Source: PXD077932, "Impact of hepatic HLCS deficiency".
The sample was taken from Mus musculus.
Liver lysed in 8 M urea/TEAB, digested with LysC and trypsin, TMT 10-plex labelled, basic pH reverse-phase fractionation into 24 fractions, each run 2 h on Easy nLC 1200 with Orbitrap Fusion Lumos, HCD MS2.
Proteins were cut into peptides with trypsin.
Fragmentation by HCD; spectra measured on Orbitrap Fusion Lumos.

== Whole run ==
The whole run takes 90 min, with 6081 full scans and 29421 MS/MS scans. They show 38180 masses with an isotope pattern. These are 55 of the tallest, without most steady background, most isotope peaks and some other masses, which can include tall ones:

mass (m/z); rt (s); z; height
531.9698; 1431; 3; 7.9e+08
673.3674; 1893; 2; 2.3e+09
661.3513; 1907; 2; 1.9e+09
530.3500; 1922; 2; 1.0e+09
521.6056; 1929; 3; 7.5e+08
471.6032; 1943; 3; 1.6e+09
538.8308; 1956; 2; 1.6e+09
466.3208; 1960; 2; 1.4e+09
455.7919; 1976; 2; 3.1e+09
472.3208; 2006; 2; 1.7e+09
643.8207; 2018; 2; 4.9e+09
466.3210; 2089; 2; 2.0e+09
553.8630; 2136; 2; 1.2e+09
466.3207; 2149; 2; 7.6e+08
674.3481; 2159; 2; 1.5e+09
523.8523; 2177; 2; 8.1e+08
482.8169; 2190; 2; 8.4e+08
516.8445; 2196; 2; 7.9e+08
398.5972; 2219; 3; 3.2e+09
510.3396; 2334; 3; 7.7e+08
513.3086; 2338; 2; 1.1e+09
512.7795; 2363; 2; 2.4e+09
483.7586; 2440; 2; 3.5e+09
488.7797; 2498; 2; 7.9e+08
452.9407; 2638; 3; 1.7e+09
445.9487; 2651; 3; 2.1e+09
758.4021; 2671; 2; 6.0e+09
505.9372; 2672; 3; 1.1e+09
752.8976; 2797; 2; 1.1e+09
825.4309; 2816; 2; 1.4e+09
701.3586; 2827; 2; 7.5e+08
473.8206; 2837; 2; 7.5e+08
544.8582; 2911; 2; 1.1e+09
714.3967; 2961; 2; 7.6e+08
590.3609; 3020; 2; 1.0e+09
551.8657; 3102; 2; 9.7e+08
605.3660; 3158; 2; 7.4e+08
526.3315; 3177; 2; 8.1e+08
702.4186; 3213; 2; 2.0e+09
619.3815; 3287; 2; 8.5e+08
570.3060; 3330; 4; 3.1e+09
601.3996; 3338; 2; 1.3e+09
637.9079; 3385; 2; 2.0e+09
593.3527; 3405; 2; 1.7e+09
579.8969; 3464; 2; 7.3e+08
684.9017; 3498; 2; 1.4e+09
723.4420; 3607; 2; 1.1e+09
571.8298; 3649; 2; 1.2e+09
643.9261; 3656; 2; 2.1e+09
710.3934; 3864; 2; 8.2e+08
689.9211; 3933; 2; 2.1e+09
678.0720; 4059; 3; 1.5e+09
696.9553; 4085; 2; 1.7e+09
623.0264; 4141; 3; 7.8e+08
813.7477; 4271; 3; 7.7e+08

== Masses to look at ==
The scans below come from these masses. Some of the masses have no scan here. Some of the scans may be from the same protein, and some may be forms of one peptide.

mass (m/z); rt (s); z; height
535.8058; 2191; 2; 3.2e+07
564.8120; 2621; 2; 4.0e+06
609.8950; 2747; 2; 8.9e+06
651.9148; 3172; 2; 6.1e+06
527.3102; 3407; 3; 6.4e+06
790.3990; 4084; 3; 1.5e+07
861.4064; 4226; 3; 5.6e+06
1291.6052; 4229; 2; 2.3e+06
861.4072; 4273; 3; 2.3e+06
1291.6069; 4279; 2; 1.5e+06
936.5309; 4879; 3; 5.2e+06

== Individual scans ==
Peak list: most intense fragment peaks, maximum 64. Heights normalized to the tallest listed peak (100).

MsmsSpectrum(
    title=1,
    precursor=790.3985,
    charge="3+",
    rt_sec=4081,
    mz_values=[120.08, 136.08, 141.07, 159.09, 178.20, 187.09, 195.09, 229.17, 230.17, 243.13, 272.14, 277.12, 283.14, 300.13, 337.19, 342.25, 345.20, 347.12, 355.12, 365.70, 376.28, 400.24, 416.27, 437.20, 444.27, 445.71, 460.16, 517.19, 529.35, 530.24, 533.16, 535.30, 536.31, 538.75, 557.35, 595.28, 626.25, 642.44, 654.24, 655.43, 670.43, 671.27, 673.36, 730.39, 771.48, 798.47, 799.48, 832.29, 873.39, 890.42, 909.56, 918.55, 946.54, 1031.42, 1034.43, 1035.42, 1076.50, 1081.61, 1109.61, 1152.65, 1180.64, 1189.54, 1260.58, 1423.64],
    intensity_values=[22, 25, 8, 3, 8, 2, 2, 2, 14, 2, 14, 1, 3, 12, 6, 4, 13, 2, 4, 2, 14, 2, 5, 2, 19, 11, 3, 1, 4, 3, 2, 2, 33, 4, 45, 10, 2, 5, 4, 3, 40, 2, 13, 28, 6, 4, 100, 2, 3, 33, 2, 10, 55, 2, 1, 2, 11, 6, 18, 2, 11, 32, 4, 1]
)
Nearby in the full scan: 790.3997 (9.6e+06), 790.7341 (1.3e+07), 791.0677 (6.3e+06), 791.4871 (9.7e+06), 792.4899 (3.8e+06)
Peptide candidates:
1. (tmt)-DVLIEFYAP(ox)WC(cam)GHC(cam)K(tmt) (90%)
Identified fragments:
120.08,imm. F
136.08,imm. Y
159.09,imm. W
195.09,internal-GH
230.17,cleaved tag
243.13,internal-IE
272.14,internal-P(ox)W-CO
277.12,internal-EF
300.13,internal-P(ox)W
337.19,y3++
345.20,b1
347.12,internal-WC(cam)
355.12,internal-C(cam)GH
365.70,y4++
376.28,y1
416.27,a2
437.20,y5-NH3++
444.27,b2
445.71,y5++
460.16,internal-P(ox)WC(cam)
517.19,internal-P(ox)WC(cam)G
529.35,a3
530.24,y6-NH3++
536.31,y2
538.75,y6++
557.35,b3
595.28,y7++
642.44,a4
654.24,internal-P(ox)WC(cam)GH
670.43,b4
673.36,y3
730.39,y4
771.48,a5
799.48,b5
873.39,y5-NH3
890.42,y5
918.55,a6
946.54,b6
1076.50,y6
1081.61,a7
1109.61,b7
1152.65,a8
1180.64,b8
1189.54,y7
1260.58,y8
1423.64,y9

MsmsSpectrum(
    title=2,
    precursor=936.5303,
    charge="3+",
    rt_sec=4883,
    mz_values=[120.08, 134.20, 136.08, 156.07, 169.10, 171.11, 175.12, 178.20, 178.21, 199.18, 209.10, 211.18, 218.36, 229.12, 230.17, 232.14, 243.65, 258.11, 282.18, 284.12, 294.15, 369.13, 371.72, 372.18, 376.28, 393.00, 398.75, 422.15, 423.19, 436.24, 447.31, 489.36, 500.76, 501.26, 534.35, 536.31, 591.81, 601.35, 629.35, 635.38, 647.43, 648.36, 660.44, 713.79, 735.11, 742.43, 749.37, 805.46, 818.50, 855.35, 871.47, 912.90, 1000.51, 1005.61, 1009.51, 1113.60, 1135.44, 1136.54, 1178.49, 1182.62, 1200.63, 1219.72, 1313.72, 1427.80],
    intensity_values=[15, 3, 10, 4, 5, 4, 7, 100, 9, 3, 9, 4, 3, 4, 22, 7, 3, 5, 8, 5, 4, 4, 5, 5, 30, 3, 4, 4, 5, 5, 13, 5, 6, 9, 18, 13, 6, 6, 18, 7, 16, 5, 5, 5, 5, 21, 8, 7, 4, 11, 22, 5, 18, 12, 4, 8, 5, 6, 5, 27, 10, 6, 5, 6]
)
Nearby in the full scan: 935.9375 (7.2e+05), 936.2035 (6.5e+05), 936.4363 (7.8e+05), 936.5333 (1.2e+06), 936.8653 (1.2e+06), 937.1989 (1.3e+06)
Peptide candidates:
1. (tmt)-EGGGVIEELSILYGGVGSTIISAK(tmt) (99%)
Identified fragments:
136.08,imm. Y
230.17,cleaved tag
372.18,internal-IEE
376.28,y1
447.31,y2
534.35,y3
601.35,y11-NH3++
629.35,b5
647.43,y4
742.43,b6
871.47,b7
1000.51,b8
1005.61,y8
1113.60,b9
1182.62,b10-H2O
1200.63,b10
1313.72,b11

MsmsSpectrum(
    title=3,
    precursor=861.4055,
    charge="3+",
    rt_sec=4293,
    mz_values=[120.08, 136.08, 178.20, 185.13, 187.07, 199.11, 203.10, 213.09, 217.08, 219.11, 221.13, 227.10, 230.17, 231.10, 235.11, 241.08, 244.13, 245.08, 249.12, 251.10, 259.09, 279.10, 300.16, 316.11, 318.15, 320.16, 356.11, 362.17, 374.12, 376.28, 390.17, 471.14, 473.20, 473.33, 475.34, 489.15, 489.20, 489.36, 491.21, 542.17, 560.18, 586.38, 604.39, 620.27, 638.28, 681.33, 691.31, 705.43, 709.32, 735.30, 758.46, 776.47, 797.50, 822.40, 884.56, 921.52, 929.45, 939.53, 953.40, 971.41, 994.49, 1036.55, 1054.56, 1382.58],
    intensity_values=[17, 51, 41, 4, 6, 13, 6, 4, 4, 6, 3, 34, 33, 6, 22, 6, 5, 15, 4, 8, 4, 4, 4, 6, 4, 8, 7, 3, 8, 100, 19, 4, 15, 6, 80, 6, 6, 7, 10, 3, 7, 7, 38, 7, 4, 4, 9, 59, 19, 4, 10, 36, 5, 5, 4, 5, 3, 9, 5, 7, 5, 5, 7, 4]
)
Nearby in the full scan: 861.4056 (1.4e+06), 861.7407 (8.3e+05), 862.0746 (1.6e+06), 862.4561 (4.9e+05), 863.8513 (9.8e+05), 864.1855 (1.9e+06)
Peptide candidates:
1. DFPEYTFAIADEEDYATEVK(tmt) (90%)
Identified fragments:
120.08,imm. F
136.08,imm. Y
185.13,internal-AI
187.07,internal-AD
199.11,internal-PE-CO
203.10,internal-TE-CO
213.09,internal-TE-H2O
217.08,internal-DE-CO
219.11,internal-FA
221.13,internal-TF-CO
227.10,internal-PE
230.17,cleaved tag
231.10,internal-TE
235.11,a2
241.08,internal-EE-H2O
245.08,internal-DE
249.12,internal-TF
251.10,internal-DY-CO
259.09,internal-EE
279.10,internal-DY
300.16,internal-IAD
316.11,internal-ADE
320.16,internal-TFA
356.11,internal-DEE-H2O
374.12,internal-DEE
376.28,y1
390.17,internal-PEY
475.34,y2
489.15,internal-DEED
489.20,b4
491.21,internal-PEYT
586.38,y3-H2O
604.39,y3
638.28,internal-PEYTF
705.43,y4
709.32,internal-PEYTFA
735.30,b6-H2O
758.46,y5-H2O
776.47,y5
921.52,y6-H2O
939.53,y6
953.40,b8-H2O
971.41,b8
1036.55,y7-H2O
1054.56,y7

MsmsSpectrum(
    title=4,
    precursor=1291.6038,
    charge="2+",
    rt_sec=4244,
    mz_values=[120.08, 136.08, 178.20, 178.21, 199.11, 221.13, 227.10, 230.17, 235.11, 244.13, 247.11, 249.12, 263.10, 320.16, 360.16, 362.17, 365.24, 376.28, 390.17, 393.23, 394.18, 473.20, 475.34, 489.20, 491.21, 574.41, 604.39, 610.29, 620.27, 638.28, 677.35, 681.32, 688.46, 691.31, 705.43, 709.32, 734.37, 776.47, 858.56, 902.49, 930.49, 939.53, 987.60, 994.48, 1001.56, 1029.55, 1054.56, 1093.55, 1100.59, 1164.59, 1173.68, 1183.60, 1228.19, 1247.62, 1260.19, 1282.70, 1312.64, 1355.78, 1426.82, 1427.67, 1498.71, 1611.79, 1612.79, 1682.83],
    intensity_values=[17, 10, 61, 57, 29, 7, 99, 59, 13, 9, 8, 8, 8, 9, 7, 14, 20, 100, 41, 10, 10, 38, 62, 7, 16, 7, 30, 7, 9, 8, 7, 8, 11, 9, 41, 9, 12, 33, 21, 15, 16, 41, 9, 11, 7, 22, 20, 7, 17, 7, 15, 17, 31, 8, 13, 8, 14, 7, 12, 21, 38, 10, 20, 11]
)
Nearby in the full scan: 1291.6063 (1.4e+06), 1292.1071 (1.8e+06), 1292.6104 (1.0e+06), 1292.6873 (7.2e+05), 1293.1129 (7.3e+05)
The same neutral mass as scan 3, in a different charge state. Recurring here: scan 3's b4, y1, y2, y3, y4, y5, y6 and y7.
Peptide candidates:
1. DFPEYTFAIADEEDYATEVK(tmt) (99%)
Identified fragments:
120.08,imm. F
136.08,imm. Y
230.17,cleaved tag
235.11,a2
263.10,b2
320.16,internal-TFA
360.16,b3
376.28,y1
390.17,internal-PEY
475.34,y2
489.20,b4
491.21,internal-PEYT
604.39,y3
638.28,internal-PEYTF
705.43,y4
709.32,internal-PEYTFA
776.47,y5
939.53,y6
1054.56,y7
1183.60,y8
1312.64,y9
1427.67,y10
1498.71,y11
1611.79,y12
1682.83,y13

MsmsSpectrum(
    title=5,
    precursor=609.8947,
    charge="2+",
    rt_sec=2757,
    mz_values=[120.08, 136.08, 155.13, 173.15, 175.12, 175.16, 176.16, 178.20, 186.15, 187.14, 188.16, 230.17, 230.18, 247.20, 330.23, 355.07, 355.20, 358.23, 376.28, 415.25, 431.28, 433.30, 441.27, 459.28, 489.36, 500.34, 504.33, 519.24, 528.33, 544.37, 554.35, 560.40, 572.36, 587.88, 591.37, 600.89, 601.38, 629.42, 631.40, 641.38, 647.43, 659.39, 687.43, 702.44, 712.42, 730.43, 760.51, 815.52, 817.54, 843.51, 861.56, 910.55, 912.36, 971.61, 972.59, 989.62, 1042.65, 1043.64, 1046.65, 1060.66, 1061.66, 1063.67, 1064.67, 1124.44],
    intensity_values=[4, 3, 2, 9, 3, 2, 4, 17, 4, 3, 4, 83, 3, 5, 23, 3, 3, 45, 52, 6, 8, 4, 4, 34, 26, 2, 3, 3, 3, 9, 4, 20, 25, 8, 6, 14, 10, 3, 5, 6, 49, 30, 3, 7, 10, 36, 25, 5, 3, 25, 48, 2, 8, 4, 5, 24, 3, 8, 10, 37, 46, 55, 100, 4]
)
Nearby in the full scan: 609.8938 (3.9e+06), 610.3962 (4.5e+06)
Peptide candidates:
1. (tmt)-QTLSALK(tmt) (99%)
Identified fragments:
230.17,cleaved tag
330.23,a1
358.23,b1
376.28,y1
431.28,y6++
441.27,b2-H2O
459.28,b2
489.36,y2
544.37,a3
554.35,b3-H2O
560.40,y3
572.36,b3
600.89,parent-H2O++
601.38,parent-NH3++
629.42,y4-H2O
631.40,a4
641.38,b4-H2O
647.43,y4
659.39,b4
702.44,a5
712.42,b5-H2O
730.43,b5
760.51,y5
815.52,a6
843.51,b6
861.56,y6

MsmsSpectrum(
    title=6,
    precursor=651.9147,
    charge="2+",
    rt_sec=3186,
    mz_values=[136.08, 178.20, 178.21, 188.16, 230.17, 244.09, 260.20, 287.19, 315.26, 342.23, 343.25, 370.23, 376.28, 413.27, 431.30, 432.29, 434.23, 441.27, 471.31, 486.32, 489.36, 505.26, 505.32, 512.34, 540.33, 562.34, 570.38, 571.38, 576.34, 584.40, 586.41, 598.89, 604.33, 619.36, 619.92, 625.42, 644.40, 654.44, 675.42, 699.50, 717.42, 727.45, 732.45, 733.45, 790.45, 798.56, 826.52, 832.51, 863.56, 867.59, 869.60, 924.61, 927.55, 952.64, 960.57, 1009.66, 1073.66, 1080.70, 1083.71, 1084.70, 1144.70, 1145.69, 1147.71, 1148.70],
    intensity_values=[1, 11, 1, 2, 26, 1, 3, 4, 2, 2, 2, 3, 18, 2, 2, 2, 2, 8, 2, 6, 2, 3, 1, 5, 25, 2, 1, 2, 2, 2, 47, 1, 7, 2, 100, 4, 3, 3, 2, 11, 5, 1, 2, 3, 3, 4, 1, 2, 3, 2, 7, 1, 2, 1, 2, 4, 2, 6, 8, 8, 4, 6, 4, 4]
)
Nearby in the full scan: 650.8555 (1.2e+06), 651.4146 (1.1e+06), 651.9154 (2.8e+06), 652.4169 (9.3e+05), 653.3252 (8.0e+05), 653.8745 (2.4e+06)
Peptide candidates:
1. (tmt)-GM(ox)AVIPLK(tmt) (99%)
Identified fragments:
230.17,cleaved tag
287.19,b1
370.23,b2-CH4SO
376.28,y1
434.23,b2
441.27,b3-CH4SO
489.36,y2
505.26,b3
540.33,b4-CH4SO
576.34,a4
586.41,y3
604.33,b4
619.92,parent-CH4SO++
699.50,y4
717.42,b5
798.56,y5
863.56,b7-CH4SO
869.60,y6
927.55,b7
952.64,y7-CH4SO

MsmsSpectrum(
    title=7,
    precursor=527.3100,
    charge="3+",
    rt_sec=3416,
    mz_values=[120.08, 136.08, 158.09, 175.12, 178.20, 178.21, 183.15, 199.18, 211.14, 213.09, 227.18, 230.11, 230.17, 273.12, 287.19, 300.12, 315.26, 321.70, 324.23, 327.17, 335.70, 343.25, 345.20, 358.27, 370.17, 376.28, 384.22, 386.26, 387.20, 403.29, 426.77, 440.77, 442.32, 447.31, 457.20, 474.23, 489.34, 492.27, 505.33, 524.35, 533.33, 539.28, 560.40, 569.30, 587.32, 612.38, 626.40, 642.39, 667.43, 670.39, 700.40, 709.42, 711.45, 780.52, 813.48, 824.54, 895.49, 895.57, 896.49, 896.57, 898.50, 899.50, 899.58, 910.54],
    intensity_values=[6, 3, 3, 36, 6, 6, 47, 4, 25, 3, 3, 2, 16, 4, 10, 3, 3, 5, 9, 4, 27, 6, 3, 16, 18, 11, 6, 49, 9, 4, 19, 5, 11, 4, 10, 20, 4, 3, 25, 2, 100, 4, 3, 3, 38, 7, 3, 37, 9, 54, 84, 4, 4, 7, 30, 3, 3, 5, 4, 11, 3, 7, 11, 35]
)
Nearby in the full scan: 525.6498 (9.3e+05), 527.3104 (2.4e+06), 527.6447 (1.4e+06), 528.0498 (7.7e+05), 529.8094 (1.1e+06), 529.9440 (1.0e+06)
Peptide candidates:
1. (tmt)-GVFHPIIISPDR (99%)
Identified fragments:
120.08,imm. F
158.09,y1-NH3
175.12,y1
183.15,internal-PI-CO
199.18,internal-II-CO
211.14,internal-PI
213.09,internal-PD
227.18,internal-II
230.17,cleaved tag
273.12,y2-NH3
287.19,b1
300.12,internal-SPD
324.23,internal-PII
335.70,b4++
358.27,a2
370.17,y3-NH3
384.22,b5++
386.26,b2
387.20,y3
440.77,b6++
457.20,y4-NH3
474.23,y4
505.33,a3
524.35,internal-PIIIS
533.33,b3
569.30,y5-H2O
587.32,y5
642.39,a4
670.39,b4
700.40,y6
813.48,y7
910.54,y8

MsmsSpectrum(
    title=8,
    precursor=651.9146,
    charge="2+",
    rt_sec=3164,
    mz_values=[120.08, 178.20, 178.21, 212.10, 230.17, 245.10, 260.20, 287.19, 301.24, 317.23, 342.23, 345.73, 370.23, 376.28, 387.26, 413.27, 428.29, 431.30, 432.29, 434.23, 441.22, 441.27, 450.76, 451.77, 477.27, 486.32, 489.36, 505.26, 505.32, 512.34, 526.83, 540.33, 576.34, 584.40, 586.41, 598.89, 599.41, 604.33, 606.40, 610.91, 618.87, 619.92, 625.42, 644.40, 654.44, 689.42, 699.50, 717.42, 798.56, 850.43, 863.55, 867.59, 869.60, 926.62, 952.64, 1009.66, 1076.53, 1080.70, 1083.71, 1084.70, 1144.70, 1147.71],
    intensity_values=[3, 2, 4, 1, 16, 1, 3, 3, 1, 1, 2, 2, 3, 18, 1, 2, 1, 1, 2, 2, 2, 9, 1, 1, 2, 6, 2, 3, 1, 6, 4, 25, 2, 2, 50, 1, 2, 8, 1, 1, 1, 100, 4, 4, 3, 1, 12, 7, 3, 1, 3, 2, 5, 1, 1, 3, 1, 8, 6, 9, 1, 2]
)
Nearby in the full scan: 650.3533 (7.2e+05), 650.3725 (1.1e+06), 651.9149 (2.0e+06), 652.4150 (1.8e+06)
Same precursor as scan 6 and at about the same time. Shared peaks include that scan's b4, b5, y1, y2, y3, y4, y5 and y6.
Peptide candidates:
1. (tmt)-GM(ox)AVIPLK(tmt) (99%)
Identified fragments:
230.17,cleaved tag
287.19,b1
370.23,b2-CH4SO
376.28,y1
434.23,b2
441.27,b3-CH4SO
477.27,a3
489.36,y2
505.26,b3
540.33,b4-CH4SO
576.34,a4
586.41,y3
604.33,b4
619.92,parent-CH4SO++
689.42,a5
699.50,y4
717.42,b5
798.56,y5
863.55,b7-CH4SO
869.60,y6
952.64,y7-CH4SO

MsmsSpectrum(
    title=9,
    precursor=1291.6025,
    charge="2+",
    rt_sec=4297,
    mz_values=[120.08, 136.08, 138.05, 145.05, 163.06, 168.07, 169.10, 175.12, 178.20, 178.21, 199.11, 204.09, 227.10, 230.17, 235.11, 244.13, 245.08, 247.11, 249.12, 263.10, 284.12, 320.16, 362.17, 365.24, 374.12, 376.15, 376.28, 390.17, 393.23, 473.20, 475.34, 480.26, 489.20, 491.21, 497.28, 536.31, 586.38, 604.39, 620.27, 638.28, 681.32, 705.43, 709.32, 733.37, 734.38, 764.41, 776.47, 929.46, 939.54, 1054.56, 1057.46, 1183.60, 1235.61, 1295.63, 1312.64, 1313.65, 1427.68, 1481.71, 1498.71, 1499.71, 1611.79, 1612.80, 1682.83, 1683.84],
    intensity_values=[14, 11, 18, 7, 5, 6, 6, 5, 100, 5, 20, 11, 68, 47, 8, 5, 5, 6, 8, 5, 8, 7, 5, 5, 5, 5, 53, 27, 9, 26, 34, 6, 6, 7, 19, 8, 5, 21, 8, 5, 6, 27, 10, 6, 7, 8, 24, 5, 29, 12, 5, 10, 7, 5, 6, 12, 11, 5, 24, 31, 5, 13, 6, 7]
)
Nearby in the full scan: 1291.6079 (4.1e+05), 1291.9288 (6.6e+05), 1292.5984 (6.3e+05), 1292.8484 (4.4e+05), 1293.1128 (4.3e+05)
The same precursor as scan 4. Recurring here: scan 4's y6, y7, y8, y9, y10, y11, y12 and y13.
Peptide candidates:
1. DFPEYTFAIADEEDYATEVK(tmt) (99%)
Identified fragments:
120.08,imm. F
136.08,imm. Y
230.17,cleaved tag
235.11,a2
263.10,b2
320.16,internal-TFA
374.12,internal-DEE
376.28,y1
390.17,internal-PEY
475.34,y2
489.20,b4
491.21,internal-PEYT
586.38,y3-H2O
604.39,y3
638.28,internal-PEYTF
705.43,y4
709.32,internal-PEYTFA
776.47,y5
939.54,y6
1054.56,y7
1183.60,y8
1312.64,y9
1427.68,y10
1498.71,y11
1499.71,y11 M+1
1611.79,y12
1682.83,y13
1683.84,y13 M+1

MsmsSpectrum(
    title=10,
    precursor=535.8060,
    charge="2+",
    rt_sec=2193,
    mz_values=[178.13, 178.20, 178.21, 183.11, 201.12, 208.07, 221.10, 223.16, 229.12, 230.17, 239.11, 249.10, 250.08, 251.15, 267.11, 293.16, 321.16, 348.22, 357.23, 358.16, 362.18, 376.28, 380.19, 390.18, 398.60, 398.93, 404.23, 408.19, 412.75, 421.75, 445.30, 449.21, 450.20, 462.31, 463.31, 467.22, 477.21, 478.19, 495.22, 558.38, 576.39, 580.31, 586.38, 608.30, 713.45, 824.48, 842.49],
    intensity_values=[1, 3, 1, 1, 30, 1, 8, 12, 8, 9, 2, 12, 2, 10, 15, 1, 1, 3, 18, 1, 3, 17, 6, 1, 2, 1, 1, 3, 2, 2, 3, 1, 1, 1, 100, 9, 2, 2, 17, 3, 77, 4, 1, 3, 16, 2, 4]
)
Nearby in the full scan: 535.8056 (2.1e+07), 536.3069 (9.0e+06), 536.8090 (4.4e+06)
Peptide candidates:
1. DLEHLSK(tmt) (98%)
Identified fragments:
201.12,a2
223.16,internal-HL-CO
229.12,b2
230.17,cleaved tag
239.11,internal-EH-CO
249.10,internal-EH-H2O
251.15,internal-HL
267.11,internal-EH
348.22,y4-H2O++
357.23,y4++
358.16,b3
362.18,internal-LEH-H2O
376.28,y1
380.19,internal-LEH
412.75,y5-H2O++
421.75,y5++
445.30,y2-H2O
463.31,y2
467.22,a4
477.21,b4-H2O
495.22,b4
558.38,y3-H2O
576.39,y3
580.31,a5
608.30,b5
713.45,y4
824.48,y5-H2O
842.49,y5

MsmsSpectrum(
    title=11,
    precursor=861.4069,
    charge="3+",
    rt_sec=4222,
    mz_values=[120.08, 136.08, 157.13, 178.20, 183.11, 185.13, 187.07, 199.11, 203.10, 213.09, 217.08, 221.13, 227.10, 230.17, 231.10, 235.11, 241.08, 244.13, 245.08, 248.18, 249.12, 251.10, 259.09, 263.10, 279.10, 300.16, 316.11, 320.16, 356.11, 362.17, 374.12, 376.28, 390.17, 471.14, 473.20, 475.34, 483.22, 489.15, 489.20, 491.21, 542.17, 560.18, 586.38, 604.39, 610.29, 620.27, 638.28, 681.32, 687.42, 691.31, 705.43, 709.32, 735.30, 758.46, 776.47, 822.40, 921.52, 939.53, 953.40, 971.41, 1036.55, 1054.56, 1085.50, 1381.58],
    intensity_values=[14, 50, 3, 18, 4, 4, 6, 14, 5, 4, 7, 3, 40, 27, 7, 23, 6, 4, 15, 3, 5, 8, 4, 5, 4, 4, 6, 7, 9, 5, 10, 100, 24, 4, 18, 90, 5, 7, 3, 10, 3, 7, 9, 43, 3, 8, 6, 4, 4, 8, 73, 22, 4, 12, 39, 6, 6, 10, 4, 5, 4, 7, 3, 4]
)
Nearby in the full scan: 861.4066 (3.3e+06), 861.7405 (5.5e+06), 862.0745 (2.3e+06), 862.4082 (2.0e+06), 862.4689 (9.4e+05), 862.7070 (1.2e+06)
Same precursor as scan 3. The peaks in common include that scan's b8, y1, y2, y3, y4, y5, y6 and y7.
Peptide candidates:
1. DFPEYTFAIADEEDYATEVK(tmt) (99%)
Identified fragments:
120.08,imm. F
136.08,imm. Y
157.13,internal-AI-CO
185.13,internal-AI
187.07,internal-AD
199.11,internal-PE-CO
203.10,internal-TE-CO
213.09,internal-TE-H2O
217.08,internal-DE-CO
221.13,internal-TF-CO
227.10,internal-PE
230.17,cleaved tag
231.10,internal-TE
235.11,a2
241.08,internal-EE-H2O
245.08,internal-DE
249.12,internal-TF
251.10,internal-DY-CO
259.09,internal-EE
263.10,b2
279.10,internal-DY
300.16,internal-IAD
316.11,internal-ADE
320.16,internal-TFA
356.11,internal-DEE-H2O
374.12,internal-DEE
376.28,y1
390.17,internal-PEY
475.34,y2
483.22,internal-YTFA
489.15,internal-DEED
489.20,b4
491.21,internal-PEYT
586.38,y3-H2O
604.39,y3
638.28,internal-PEYTF
687.42,y4-H2O
705.43,y4
709.32,internal-PEYTFA
735.30,b6-H2O
758.46,y5-H2O
776.47,y5
921.52,y6-H2O
939.53,y6
953.40,b8-H2O
971.41,b8
1036.55,y7-H2O
1054.56,y7

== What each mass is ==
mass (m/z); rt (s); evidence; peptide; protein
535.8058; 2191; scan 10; DLEHLSK(tmt); Pdia4
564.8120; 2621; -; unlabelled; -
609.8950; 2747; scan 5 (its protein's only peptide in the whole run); (tmt)-QTLSALK(tmt); Cmas (rests on one peptide)
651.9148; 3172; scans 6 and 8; (tmt)-GM(ox)AVIPLK(tmt); Aox1
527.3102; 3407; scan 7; (tmt)-GVFHPIIISPDR; Aox1
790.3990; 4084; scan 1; (tmt)-DVLIEFYAP(ox)WC(cam)GHC(cam)K(tmt); Pdia4 (or a close relative)
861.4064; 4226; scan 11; DFPEYTFAIADEEDYATEVK(tmt); Pdia4
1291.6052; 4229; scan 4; DFPEYTFAIADEEDYATEVK(tmt); Pdia4
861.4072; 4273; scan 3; DFPEYTFAIADEEDYATEVK(tmt); Pdia4
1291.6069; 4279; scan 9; DFPEYTFAIADEEDYATEVK(tmt); Pdia4
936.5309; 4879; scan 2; (tmt)-EGGGVIEELSILYGGVGSTIISAK(tmt); Aox1

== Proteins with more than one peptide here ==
- Scans 1, 3, 4, 9, 10 and 11: 3 peptides of Protein disulfide-isomerase A4 (Pdia4, P08003). These scans cover residues 437-456, 538-552 and 616-622 of its 638 residues. 1 of the peptides could also come from a close relative.
- Scans 2, 6, 7 and 8: 3 peptides of Aldehyde oxidase 1 (Aox1, O54754). These scans cover residues 278-289, 450-473 and 1001-1008 of its 1333 residues.